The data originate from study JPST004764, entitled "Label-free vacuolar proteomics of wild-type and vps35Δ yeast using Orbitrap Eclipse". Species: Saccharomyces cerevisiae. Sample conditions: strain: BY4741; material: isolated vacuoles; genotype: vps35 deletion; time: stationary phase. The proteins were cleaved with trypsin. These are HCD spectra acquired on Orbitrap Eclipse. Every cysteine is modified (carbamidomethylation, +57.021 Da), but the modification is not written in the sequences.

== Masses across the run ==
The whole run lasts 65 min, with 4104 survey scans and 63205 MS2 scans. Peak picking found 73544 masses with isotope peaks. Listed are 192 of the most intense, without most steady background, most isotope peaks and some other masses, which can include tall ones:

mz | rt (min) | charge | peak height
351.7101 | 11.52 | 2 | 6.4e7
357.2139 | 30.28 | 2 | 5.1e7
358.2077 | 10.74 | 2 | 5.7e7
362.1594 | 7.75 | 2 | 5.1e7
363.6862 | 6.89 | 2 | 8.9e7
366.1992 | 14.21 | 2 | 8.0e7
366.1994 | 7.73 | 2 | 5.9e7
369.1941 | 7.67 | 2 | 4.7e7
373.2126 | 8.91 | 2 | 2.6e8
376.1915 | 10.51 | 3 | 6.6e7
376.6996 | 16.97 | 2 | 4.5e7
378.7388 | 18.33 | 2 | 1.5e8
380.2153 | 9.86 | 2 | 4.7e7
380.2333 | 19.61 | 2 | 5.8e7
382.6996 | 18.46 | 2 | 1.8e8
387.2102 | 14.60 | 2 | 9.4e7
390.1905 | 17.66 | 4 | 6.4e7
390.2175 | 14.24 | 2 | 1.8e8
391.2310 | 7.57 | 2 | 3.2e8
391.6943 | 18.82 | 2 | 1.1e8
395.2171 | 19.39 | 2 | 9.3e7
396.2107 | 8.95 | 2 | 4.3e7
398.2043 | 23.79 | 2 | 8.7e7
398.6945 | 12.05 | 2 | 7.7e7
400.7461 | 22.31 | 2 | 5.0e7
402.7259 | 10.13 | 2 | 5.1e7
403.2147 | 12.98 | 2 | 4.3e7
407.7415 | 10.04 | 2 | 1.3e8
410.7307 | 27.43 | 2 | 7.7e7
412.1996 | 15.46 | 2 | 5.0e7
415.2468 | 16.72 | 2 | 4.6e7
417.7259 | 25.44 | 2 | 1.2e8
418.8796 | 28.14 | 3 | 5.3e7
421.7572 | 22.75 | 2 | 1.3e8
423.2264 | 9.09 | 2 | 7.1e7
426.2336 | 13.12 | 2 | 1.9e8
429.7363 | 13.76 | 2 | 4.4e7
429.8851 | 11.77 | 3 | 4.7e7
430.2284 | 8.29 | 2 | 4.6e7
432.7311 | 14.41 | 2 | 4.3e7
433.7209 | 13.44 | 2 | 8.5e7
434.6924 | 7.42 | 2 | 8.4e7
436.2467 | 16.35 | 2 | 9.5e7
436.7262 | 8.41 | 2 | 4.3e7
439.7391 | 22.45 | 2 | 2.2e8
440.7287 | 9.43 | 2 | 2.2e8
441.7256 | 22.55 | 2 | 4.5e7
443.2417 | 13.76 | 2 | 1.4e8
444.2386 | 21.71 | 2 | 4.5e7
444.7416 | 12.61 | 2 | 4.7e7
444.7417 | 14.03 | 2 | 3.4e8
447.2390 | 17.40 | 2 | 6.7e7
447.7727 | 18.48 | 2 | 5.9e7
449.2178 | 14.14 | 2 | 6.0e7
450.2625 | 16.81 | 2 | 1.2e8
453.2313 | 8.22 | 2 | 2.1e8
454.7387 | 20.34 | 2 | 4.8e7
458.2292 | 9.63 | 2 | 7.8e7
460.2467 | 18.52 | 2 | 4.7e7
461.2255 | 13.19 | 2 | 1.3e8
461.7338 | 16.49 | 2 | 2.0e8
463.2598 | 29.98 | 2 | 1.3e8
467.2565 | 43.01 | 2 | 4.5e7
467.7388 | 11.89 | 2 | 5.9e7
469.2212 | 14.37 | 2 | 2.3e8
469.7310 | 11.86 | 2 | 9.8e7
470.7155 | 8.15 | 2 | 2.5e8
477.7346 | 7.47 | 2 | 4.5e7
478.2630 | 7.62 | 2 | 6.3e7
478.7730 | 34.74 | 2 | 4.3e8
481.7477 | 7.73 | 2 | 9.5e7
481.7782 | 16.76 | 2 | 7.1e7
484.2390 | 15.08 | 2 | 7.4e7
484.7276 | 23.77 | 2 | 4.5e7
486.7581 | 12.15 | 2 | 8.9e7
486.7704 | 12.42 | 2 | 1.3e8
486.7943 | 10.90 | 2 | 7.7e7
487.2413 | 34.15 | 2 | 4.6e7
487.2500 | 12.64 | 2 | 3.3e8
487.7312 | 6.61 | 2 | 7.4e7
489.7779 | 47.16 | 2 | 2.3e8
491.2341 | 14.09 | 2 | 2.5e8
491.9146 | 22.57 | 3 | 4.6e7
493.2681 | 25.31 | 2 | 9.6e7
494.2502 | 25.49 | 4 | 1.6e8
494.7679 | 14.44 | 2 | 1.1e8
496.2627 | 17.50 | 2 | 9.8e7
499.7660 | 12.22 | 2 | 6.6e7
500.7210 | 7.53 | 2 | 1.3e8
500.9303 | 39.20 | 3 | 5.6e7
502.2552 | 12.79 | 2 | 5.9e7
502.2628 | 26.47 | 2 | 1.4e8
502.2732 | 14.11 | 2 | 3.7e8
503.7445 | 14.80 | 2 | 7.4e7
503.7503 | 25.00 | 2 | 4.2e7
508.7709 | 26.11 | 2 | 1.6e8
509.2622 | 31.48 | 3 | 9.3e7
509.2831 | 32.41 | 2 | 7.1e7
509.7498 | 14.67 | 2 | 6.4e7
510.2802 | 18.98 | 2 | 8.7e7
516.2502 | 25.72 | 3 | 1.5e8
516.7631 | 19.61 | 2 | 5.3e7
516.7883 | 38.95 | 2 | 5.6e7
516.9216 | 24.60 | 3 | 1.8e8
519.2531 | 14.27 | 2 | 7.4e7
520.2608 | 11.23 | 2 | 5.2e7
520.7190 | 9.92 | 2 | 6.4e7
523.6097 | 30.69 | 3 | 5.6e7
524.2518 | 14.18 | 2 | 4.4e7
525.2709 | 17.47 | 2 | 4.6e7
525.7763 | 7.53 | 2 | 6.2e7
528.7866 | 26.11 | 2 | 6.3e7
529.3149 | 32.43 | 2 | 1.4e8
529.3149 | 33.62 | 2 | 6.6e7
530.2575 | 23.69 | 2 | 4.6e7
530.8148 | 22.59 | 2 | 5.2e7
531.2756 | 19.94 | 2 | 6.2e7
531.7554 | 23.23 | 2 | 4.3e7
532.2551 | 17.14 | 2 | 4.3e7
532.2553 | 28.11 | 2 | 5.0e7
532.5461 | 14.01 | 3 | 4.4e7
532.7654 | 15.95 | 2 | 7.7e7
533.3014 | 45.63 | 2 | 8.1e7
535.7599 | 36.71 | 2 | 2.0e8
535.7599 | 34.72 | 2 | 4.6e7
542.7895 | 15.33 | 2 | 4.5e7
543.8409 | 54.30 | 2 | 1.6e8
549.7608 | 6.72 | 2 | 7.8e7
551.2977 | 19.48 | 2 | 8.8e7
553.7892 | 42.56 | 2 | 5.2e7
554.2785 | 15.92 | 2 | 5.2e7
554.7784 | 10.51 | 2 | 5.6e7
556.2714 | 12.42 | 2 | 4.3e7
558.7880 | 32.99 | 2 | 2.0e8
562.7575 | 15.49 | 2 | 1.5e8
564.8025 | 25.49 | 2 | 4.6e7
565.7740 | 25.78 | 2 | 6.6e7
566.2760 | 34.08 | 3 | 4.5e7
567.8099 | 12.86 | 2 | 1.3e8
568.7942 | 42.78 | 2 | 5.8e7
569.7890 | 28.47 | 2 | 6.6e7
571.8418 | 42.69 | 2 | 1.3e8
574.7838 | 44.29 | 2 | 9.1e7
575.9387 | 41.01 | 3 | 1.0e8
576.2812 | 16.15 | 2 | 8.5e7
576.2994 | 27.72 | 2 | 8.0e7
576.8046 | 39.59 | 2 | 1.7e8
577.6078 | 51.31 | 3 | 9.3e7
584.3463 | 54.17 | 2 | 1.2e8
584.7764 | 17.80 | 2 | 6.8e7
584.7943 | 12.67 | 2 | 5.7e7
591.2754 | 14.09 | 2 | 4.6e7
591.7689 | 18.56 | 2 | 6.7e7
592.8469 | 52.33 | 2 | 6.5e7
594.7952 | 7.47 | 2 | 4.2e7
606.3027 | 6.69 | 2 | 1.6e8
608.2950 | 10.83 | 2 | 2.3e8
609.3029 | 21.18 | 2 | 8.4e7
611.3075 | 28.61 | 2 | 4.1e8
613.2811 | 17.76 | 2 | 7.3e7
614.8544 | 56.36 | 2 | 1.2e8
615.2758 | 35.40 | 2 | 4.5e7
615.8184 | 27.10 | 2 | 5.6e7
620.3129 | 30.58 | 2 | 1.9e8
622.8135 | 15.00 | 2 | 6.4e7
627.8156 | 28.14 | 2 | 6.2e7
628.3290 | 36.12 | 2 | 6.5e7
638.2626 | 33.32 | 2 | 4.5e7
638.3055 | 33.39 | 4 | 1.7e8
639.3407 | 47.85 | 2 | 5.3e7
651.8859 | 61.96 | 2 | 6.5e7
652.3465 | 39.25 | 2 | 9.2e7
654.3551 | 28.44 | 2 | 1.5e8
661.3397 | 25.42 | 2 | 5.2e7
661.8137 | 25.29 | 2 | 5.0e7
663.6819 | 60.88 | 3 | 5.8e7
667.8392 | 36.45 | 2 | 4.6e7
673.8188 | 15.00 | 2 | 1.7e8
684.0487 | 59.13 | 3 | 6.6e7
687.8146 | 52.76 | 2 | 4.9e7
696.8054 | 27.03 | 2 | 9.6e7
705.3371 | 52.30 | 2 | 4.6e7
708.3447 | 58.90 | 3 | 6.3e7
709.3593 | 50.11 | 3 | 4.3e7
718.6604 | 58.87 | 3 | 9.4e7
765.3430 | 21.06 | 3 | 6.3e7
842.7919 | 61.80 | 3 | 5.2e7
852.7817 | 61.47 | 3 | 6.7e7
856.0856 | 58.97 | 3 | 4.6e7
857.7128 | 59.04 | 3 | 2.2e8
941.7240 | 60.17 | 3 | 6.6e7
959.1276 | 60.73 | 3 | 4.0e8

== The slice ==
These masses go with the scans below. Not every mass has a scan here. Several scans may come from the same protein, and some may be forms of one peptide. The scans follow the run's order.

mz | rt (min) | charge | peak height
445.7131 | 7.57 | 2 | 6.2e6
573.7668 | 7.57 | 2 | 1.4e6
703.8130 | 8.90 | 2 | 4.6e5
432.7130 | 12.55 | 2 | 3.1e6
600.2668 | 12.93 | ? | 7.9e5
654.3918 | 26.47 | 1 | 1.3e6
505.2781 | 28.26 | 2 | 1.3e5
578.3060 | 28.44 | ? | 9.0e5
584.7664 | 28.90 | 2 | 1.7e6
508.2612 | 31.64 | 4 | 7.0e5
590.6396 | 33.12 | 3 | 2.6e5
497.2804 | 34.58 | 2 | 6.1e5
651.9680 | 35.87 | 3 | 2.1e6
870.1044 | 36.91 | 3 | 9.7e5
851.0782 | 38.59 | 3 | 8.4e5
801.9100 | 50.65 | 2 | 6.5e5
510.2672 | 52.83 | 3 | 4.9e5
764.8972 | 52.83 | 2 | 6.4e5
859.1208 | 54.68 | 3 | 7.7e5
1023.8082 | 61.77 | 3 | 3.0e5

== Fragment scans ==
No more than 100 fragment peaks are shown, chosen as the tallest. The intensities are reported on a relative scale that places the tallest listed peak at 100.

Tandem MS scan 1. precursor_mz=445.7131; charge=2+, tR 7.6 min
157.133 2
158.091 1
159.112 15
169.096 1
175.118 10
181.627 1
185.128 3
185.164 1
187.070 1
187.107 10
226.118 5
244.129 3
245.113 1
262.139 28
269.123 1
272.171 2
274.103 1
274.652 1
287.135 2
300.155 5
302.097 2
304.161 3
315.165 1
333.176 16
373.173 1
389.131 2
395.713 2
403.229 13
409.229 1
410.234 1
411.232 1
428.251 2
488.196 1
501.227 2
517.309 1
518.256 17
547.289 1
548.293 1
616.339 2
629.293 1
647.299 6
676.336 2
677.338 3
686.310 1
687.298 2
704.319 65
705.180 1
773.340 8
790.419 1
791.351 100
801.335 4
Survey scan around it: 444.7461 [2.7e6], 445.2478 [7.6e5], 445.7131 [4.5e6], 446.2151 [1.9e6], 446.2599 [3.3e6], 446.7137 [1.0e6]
Peak identities:
158.091,y1-17
159.112,a2
169.096,b2-18
175.118,y1
187.070,int GE
187.107,b2
226.118,b3-18
244.129,b3
274.103,int SGE
287.135,y2-17
302.097,int GED
304.161,y2
373.173,b4
389.131,int SGED
403.229,y3
488.196,b5
501.227,y4-17
518.256,y4
629.293,y5-18
647.299,y5
686.310,y6-18
687.298,y6-17
704.319,y6
773.340,y7-18
791.351,y7
Call: VSGEDVER, confident
From: 2-oxoglutarate dehydrogenase, mitochondrial (KGD1, P20967)

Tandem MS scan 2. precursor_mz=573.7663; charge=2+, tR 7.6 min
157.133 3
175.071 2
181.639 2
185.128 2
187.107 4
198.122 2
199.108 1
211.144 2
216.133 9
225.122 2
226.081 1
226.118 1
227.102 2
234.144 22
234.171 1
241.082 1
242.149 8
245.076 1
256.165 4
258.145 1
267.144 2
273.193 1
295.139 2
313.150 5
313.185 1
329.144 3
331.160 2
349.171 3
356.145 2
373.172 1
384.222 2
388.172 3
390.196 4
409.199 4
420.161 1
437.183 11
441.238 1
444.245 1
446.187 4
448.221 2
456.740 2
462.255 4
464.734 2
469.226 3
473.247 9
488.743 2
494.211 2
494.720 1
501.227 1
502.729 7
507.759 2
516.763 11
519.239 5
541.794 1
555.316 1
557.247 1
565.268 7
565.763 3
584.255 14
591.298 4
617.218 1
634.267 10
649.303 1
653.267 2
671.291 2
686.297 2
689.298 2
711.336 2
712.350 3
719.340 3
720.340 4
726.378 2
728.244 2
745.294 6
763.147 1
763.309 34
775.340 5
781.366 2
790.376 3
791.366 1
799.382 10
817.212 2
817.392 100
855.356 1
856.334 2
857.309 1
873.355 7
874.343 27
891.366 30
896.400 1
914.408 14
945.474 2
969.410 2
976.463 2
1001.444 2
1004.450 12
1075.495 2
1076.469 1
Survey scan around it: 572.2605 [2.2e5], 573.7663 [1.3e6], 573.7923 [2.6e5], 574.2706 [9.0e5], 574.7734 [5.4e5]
Peak identities:
256.165,b3
258.145,y2-18
313.185,int AIQ
373.172,y3-17
384.222,b4
390.196,y3
437.183,y7-18(2+)
446.187,y7(2+)
494.211,y8-17(2+)
501.227,y4-18
502.729,y8(2+)
519.239,y4
634.267,y5
745.294,y6-18
763.309,y6
873.355,y7-18
874.343,y7-17
891.366,y7
1004.450,y8
1075.495,y9
Call: AAIQEDENEK, confident
From: Lipid droplet organization protein LDO45 (LDO45, P40218)

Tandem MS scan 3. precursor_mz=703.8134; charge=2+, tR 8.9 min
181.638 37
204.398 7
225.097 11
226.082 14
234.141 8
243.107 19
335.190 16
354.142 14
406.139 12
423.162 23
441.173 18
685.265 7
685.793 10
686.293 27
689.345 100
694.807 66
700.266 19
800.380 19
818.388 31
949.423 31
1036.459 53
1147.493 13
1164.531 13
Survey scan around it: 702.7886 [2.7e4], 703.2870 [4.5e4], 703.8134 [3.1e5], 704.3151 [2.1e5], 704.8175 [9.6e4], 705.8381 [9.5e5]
Peak identities:
225.097,b2-18
226.082,b2-17
234.141,y2
243.107,b2
335.190,y3
354.142,b3-17
441.173,b4-17
689.345,y6
694.807,parent-18(2+)
700.266,b6-18
800.380,y7-18
818.388,y7
949.423,y8
1036.459,y9
1147.493,y10-17
1164.531,y10
Call: QNQSMEPQETSK, confident
From: Transcription factor SPN1 (SPN1, Q06505)

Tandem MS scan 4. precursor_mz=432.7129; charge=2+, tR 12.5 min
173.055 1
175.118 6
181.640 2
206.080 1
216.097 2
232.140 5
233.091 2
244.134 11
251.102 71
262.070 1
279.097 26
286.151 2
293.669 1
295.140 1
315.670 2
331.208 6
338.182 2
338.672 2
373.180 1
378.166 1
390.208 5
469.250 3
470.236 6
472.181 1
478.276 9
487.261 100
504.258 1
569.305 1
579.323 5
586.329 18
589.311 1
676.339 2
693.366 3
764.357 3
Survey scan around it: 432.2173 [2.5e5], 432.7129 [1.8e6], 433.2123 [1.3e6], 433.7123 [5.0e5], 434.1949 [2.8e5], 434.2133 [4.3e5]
Peak identities:
175.118,y1
216.097,int SQ
244.134,y4(2+)
251.102,a2
279.097,b2
286.151,y2-17
293.669,y5(2+)
373.180,y3-17
378.166,b3
390.208,y3
469.250,y4-18
470.236,y4-17
487.261,y4
569.305,y5-17
586.329,y5
Call: DYVPSQR, confident
From: 2-oxoglutarate dehydrogenase, mitochondrial (KGD1, P20967)

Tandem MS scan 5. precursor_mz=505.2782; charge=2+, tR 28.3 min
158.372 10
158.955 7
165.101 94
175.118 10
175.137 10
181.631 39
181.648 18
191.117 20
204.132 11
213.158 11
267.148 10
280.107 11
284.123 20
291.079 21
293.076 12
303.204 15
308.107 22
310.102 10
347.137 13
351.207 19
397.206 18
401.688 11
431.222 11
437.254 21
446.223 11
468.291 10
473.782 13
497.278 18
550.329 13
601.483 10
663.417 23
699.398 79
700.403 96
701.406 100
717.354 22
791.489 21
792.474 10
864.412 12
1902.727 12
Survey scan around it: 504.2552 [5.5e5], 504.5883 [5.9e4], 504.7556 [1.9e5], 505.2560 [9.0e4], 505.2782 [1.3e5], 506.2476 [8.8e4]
Peak identities:
175.118,y1
347.137,b3
437.254,y3
550.329,y4
663.417,y5
791.489,y6
Call: M[+15.9949]AQLIYVR, fairly confident
From: Lipid droplet organization protein LDO45 (LDO45, P40218) (or a close relative)

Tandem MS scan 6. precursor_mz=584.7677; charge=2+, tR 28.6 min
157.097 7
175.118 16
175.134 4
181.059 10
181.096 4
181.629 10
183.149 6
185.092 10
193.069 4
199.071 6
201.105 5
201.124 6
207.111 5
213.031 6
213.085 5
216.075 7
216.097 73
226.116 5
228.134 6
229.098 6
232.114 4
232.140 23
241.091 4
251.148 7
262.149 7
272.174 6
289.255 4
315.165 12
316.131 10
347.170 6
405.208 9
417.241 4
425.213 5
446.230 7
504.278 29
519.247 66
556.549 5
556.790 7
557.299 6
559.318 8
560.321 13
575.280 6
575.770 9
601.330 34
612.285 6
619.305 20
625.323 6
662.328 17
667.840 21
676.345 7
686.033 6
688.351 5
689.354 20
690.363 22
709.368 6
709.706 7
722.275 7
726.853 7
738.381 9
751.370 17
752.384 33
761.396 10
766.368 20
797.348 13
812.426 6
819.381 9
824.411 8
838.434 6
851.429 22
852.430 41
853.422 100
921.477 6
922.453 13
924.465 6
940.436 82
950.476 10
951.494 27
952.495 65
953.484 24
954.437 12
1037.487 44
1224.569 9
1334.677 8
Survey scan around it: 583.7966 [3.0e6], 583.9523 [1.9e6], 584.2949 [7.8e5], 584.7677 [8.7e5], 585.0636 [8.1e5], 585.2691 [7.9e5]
Peak identities:
175.118,y1
201.105,a2
229.098,b2
316.131,b3
405.208,y3
504.278,y4
519.247,y9(2+)
575.770,parent-18(2+)
619.305,y5
766.368,y6
940.436,y8
1037.487,y9
Call: MPSSFDVTER, confident
From: Respiratory supercomplex factor 1, mitochondrial (RCF1, Q03713)

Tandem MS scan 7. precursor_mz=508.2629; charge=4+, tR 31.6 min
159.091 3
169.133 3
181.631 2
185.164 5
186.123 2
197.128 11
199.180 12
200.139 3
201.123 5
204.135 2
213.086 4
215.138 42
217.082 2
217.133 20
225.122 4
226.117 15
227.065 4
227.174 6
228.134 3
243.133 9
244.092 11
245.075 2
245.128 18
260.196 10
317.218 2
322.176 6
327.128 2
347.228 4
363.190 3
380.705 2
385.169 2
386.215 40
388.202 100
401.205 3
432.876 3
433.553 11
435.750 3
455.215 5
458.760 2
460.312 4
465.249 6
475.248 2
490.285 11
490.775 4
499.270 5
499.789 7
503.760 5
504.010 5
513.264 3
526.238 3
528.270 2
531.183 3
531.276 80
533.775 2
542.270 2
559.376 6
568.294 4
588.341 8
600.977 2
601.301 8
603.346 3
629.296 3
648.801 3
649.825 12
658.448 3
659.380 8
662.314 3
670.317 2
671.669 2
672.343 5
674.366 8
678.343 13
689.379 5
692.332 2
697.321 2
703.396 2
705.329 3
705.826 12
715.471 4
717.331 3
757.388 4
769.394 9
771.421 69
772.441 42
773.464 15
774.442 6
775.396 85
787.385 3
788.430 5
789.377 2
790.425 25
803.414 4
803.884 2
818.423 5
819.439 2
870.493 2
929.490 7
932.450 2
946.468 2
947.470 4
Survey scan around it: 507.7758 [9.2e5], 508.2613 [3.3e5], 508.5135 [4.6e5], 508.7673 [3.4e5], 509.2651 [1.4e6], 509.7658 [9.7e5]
Peak identities: no assignments
Call: none found

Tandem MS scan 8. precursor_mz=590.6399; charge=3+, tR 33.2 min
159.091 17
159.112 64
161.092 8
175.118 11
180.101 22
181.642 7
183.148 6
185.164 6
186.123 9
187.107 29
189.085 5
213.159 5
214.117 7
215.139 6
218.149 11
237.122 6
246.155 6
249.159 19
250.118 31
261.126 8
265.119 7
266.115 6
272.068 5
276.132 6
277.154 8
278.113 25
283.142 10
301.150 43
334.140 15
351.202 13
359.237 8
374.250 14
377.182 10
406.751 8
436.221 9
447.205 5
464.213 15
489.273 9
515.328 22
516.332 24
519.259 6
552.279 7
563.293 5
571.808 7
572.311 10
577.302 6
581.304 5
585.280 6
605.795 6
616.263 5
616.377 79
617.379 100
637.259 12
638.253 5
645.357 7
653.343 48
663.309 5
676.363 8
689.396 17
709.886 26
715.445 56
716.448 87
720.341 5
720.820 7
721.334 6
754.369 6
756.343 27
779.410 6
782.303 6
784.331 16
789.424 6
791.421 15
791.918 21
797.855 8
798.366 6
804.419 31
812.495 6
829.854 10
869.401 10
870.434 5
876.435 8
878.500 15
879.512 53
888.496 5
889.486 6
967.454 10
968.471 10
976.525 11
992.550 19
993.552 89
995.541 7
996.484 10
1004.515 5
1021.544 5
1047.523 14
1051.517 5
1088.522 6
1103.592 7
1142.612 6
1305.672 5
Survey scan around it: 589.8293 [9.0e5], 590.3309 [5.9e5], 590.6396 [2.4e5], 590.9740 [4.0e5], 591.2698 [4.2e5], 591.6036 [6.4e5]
Peak identities:
161.092,a2
189.085,b2
218.149,y2
334.140,b3-18
406.751,y7(2+)
563.293,y10-17(2+)
571.808,y10(2+)
605.795,b10-17(2+)
653.343,y11(2+)
709.886,y12(2+)
791.421,y13(2+)
791.918,y13(2+) isotope
812.495,y7
1142.612,y10
1305.672,y11
Call: STYLYNTDLRPVEAK, fairly confident
From: Uridine permease (FUI1, P38196)

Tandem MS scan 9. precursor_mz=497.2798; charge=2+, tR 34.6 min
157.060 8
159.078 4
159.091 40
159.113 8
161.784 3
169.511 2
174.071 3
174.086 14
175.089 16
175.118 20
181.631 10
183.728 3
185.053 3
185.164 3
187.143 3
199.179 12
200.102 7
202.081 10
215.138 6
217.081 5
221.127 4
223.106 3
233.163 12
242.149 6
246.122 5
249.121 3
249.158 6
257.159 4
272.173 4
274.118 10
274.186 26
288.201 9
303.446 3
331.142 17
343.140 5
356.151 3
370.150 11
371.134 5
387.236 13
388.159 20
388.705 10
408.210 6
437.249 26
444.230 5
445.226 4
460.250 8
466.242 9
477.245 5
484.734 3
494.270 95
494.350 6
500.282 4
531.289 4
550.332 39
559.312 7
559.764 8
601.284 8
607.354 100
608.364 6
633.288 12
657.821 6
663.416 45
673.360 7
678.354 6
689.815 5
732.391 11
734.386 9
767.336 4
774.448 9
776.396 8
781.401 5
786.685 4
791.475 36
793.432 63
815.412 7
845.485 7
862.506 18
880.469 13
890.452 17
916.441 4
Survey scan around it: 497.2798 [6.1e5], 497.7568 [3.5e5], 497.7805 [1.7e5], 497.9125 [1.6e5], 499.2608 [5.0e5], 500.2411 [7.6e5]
Compared with scan 5, this peptide measures about 16.00 Da lighter. Shared peaks include that scan's y1, y3, y4, y5 and y6. Moved by the same mass: scan 5's b3 to 331.142.
Peak identities:
175.089,a2
175.118,y1
257.159,y2-17
274.186,y2
331.142,b3
437.249,y3
444.230,b4
550.332,y4
663.416,y5
774.448,y6-17
791.475,y6
845.485,y7-17
862.506,y7
Call: MAQLIYVR, confident
From: Lipid droplet organization protein LDO45 (LDO45, P40218) (or a close relative)

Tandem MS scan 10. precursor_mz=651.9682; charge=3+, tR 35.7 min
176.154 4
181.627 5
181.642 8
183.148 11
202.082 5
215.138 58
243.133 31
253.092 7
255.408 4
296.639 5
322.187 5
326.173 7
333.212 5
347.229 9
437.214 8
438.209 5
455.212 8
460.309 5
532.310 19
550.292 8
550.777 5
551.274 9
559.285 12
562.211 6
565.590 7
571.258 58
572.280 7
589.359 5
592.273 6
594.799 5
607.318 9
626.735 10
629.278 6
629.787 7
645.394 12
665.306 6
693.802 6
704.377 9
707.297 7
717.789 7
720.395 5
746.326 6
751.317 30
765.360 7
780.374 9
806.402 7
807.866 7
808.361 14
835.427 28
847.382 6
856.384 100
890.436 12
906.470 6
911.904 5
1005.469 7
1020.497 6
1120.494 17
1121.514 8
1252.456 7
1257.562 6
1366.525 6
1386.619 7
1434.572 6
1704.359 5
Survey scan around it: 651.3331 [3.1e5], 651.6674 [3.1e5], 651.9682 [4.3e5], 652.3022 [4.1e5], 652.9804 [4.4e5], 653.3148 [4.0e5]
Peak identities:
215.138,a2
243.133,b2
253.092,int HD
347.229,y3
437.214,y8-17(2+)
455.212,int EPID
460.309,y4
550.292,b5-18
571.258,y15(3+)
589.359,y5
592.273,int PIDEH
629.278,y11(2+)
693.802,y12(2+)
704.377,y6
707.297,int PIDEHD
751.317,y13(2+)
807.866,y14(2+)
847.382,y15-18(2+)
856.384,y15(2+)
890.436,y8
911.904,y16-18(2+)
1005.469,y9
1120.494,y10
1257.562,y11
1386.619,y12
Call: LEPIDEHDDGEDELSIK, confident
From: Lipid droplet organization protein LDO45 (LDO45, P40218)
Probable co-eluting peptide: LAHDLGLDPNNM[+15.9949]IAQSVK/3 at m/z 651.33, with b3 322.187, y3 333.212, y5 532.310, b6 607.318, y6 645.394, b8 835.427, y8 906.470

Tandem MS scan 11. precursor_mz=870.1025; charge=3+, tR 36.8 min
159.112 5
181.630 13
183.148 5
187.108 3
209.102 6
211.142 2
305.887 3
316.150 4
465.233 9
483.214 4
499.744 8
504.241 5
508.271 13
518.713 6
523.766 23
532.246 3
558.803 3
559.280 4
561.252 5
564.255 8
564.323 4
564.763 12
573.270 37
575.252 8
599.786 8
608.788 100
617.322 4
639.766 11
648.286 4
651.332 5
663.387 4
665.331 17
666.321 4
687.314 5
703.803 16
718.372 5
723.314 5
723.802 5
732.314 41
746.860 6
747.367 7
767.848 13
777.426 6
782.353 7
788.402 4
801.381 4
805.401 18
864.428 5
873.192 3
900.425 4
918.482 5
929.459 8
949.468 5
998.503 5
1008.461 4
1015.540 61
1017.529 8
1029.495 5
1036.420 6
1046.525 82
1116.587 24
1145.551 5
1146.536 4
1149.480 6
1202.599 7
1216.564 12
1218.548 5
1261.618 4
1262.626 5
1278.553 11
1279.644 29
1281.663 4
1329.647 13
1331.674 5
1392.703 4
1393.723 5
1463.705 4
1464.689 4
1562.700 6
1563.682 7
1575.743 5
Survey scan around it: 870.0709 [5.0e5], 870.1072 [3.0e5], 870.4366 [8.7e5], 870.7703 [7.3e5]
Peak identities:
183.148,int PL-28
209.102,b2
211.142,int PL
465.233,b8(2+)
499.744,b9-18(2+)
504.241,y4
508.271,y9(2+)
558.803,y10(2+)
564.255,b10-18(2+)
564.763,b10-17(2+)
573.270,b10(2+)
599.786,b11-18(2+)
608.788,b11(2+)
617.322,y5
665.331,b12(2+)
718.372,y6
746.860,b13(2+)
747.367,b13(2+) isotope
788.402,y14-17(2+)
805.401,y7
864.428,parent-17(3+)
918.482,y8
929.459,b8
998.503,y9-17
1015.540,y9
1116.587,y10
1145.551,b10
1216.564,b11
1261.618,y11-18
1262.626,y11-17
1279.644,y11
1329.647,b12
1575.743,b14-18
Call: HAVLHDQQSEAIYTPLSTLNNEK, confident
From: 2-oxoglutarate dehydrogenase, mitochondrial (KGD1, P20967)

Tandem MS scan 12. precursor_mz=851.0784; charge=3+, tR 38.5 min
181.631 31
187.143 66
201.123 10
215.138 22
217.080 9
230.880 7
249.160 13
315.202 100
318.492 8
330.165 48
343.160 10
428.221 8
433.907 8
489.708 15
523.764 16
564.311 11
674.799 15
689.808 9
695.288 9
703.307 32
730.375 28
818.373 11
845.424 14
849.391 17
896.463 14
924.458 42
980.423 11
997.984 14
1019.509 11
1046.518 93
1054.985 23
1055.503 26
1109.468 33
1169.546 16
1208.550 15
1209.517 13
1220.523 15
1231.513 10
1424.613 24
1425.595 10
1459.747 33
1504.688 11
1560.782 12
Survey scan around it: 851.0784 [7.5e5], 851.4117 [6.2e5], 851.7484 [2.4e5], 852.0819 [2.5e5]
Peak identities:
187.143,a2
201.123,y2-17
215.138,b2
315.202,y3
330.165,b3
343.160,int DLN
730.375,y13(2+)
845.424,y15(2+)
924.458,y17(2+)
997.984,y18(2+)
1459.747,y13
Call: TIDLNM[+15.9949]GTETPLTENHENPIPAK, fairly confident
From: Lipid droplet organization protein LDO45 (LDO45, P40218)

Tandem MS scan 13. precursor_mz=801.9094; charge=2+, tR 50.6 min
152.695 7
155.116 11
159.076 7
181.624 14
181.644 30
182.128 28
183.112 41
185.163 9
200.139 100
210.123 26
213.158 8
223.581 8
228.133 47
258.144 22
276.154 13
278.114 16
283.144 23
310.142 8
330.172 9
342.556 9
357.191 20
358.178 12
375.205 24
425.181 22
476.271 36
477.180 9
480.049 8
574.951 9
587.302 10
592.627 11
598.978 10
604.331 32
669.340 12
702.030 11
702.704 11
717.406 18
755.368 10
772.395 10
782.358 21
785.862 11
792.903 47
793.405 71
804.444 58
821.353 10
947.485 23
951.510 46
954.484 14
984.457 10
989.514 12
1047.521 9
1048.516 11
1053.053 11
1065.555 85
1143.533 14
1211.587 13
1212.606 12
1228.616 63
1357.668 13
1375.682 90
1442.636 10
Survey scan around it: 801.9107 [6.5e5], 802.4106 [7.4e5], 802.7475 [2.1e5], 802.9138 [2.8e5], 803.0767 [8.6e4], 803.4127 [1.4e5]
Peak identities:
200.139,a2
210.123,b2-18
228.133,b2
258.144,y2-18
276.154,y2
278.114,int YN
357.191,b3-18
358.178,b3-17
375.205,b3
425.181,int FYN
476.271,y4
587.302,y5-17
604.331,y5
717.406,y6
782.358,b6-17
792.903,parent-18(2+)
793.405,parent-17(2+)
804.444,y7
951.510,y8
1048.516,y9-17
1065.555,y9
1211.587,b10-17
1357.668,y11-18
1375.682,y11
Call: QVFYNFSLQTVEK, confident
From: Lipid droplet organization protein LDO45 (LDO45, P40218)

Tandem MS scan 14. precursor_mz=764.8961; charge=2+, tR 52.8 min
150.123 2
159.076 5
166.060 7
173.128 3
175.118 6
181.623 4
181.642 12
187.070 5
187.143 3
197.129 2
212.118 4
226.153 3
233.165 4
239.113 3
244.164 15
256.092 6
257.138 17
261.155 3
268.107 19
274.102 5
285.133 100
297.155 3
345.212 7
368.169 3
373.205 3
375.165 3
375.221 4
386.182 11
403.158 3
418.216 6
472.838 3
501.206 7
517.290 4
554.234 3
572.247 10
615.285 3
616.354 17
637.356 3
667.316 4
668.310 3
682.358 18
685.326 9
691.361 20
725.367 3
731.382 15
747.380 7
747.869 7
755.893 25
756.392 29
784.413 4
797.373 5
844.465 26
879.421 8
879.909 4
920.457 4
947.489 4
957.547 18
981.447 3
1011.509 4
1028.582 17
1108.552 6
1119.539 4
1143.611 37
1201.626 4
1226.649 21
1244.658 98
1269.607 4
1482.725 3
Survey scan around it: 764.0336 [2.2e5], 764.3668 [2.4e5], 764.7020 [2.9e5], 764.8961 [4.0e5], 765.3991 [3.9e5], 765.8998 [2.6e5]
Peak identities:
159.076,int DA-28
175.118,y1
187.070,int DA
239.113,int HT
257.138,a2
285.133,b2
368.169,b3-18
386.182,b3
418.216,y3
501.206,b4
517.290,y4
554.234,b5-18
572.247,b5
616.354,y5
667.316,b6-18
682.358,y12-18(2+)
685.326,b6
691.361,y12(2+)
731.382,y6
755.893,parent-18(2+)
756.392,parent-18(2+) isotope
844.465,y7
957.547,y8
1028.582,y9
1143.611,y10
1226.649,y11-18
1244.658,y11
Call: FHTDAIIDVVGWR, confident
From: 2-oxoglutarate dehydrogenase, mitochondrial (KGD1, P20967)

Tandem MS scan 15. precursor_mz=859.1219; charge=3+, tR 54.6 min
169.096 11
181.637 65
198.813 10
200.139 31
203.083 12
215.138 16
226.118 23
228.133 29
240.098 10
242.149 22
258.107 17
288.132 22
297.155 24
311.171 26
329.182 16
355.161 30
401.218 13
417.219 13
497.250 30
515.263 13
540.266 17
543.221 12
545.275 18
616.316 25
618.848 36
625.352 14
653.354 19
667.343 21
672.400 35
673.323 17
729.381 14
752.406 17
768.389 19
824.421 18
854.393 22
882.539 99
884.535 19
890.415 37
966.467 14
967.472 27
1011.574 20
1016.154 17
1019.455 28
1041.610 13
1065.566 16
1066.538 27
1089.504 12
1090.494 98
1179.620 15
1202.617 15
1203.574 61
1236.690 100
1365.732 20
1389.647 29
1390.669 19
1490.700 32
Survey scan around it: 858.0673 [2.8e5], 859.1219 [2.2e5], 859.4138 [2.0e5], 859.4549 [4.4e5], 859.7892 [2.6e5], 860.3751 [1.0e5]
Peak identities:
203.083,b2
215.138,y2
297.155,int QPA
355.161,int QEP
545.275,b5
618.848,y11(2+)
672.400,y6
673.323,b6
882.539,y8
1011.574,y9
1236.690,y11
1365.732,y12
Call: MALQTQPAQLQEPQEPLSTLRPV, fairly confident
From: Lipid droplet organization protein LDO45 (LDO45, P40218) (or a close relative)

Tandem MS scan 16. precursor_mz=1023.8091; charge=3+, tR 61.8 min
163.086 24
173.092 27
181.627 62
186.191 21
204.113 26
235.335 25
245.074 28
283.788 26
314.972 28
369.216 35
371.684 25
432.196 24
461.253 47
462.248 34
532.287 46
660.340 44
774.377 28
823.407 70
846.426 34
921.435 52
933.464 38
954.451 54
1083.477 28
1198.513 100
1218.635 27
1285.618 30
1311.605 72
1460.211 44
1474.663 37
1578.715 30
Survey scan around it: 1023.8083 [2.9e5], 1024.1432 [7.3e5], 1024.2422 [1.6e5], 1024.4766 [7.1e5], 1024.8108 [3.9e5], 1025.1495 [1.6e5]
Peak identities:
173.092,int AT
245.074,int DE
369.216,b4-18
461.253,y3
532.287,y4
660.340,y5
774.377,b8
823.407,y6
921.435,b9
954.451,y7
1083.477,y8
1198.513,y9
1311.605,y10
1474.663,y11
1578.715,b16-17
Call: LATTGTDNFLSTSNATYIDEMYQAWQK, fairly confident
From: 2-oxoglutarate dehydrogenase, mitochondrial (KGD1, P20967)

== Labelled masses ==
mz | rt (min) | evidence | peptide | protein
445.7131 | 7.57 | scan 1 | VSGEDVER | KGD1
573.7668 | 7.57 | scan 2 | AAIQEDENEK | LDO45
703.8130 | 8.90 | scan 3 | QNQSMEPQETSK | SPN1
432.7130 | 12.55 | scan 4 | DYVPSQR | KGD1
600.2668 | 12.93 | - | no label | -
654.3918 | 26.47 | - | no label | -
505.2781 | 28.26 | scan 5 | M[+15.9949]AQLIYVR | LDO45 (or a close relative)
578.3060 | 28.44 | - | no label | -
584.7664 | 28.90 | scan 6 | MPSSFDVTER | RCF1
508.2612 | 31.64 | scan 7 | no label | -
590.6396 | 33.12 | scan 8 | STYLYNTDLRPVEAK | FUI1
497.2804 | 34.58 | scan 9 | MAQLIYVR | LDO45 (or a close relative)
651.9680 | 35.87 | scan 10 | LEPIDEHDDGEDELSIK | LDO45
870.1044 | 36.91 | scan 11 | HAVLHDQQSEAIYTPLSTLNNEK | KGD1
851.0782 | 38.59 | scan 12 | TIDLNM[+15.9949]GTETPLTENHENPIPAK | LDO45
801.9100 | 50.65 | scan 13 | QVFYNFSLQTVEK | LDO45
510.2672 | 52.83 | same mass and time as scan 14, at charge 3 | FHTDAIIDVVGWR | KGD1
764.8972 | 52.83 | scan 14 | FHTDAIIDVVGWR | KGD1
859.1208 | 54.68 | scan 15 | MALQTQPAQLQEPQEPLSTLRPV | LDO45 (or a close relative)
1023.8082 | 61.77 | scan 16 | LATTGTDNFLSTSNATYIDEMYQAWQK | KGD1

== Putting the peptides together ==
- Scans 1, 4, 11, 14 and 16: 5 peptides of 2-oxoglutarate dehydrogenase, mitochondrial (KGD1, P20967). These scans cover residues 36-62, 492-504, 570-576, 668-675 and 682-704 of its 1014 residues.
- Scans 2, 5, 9, 10, 12, 13 and 15: 6 peptides of Lipid droplet organization protein LDO45 (LDO45, P40218). These scans cover residues 39-61, 69-85, 113-122, 152-164, 318-325 and 337-359 of its 412 residues. 2 of the peptides could also come from a close relative.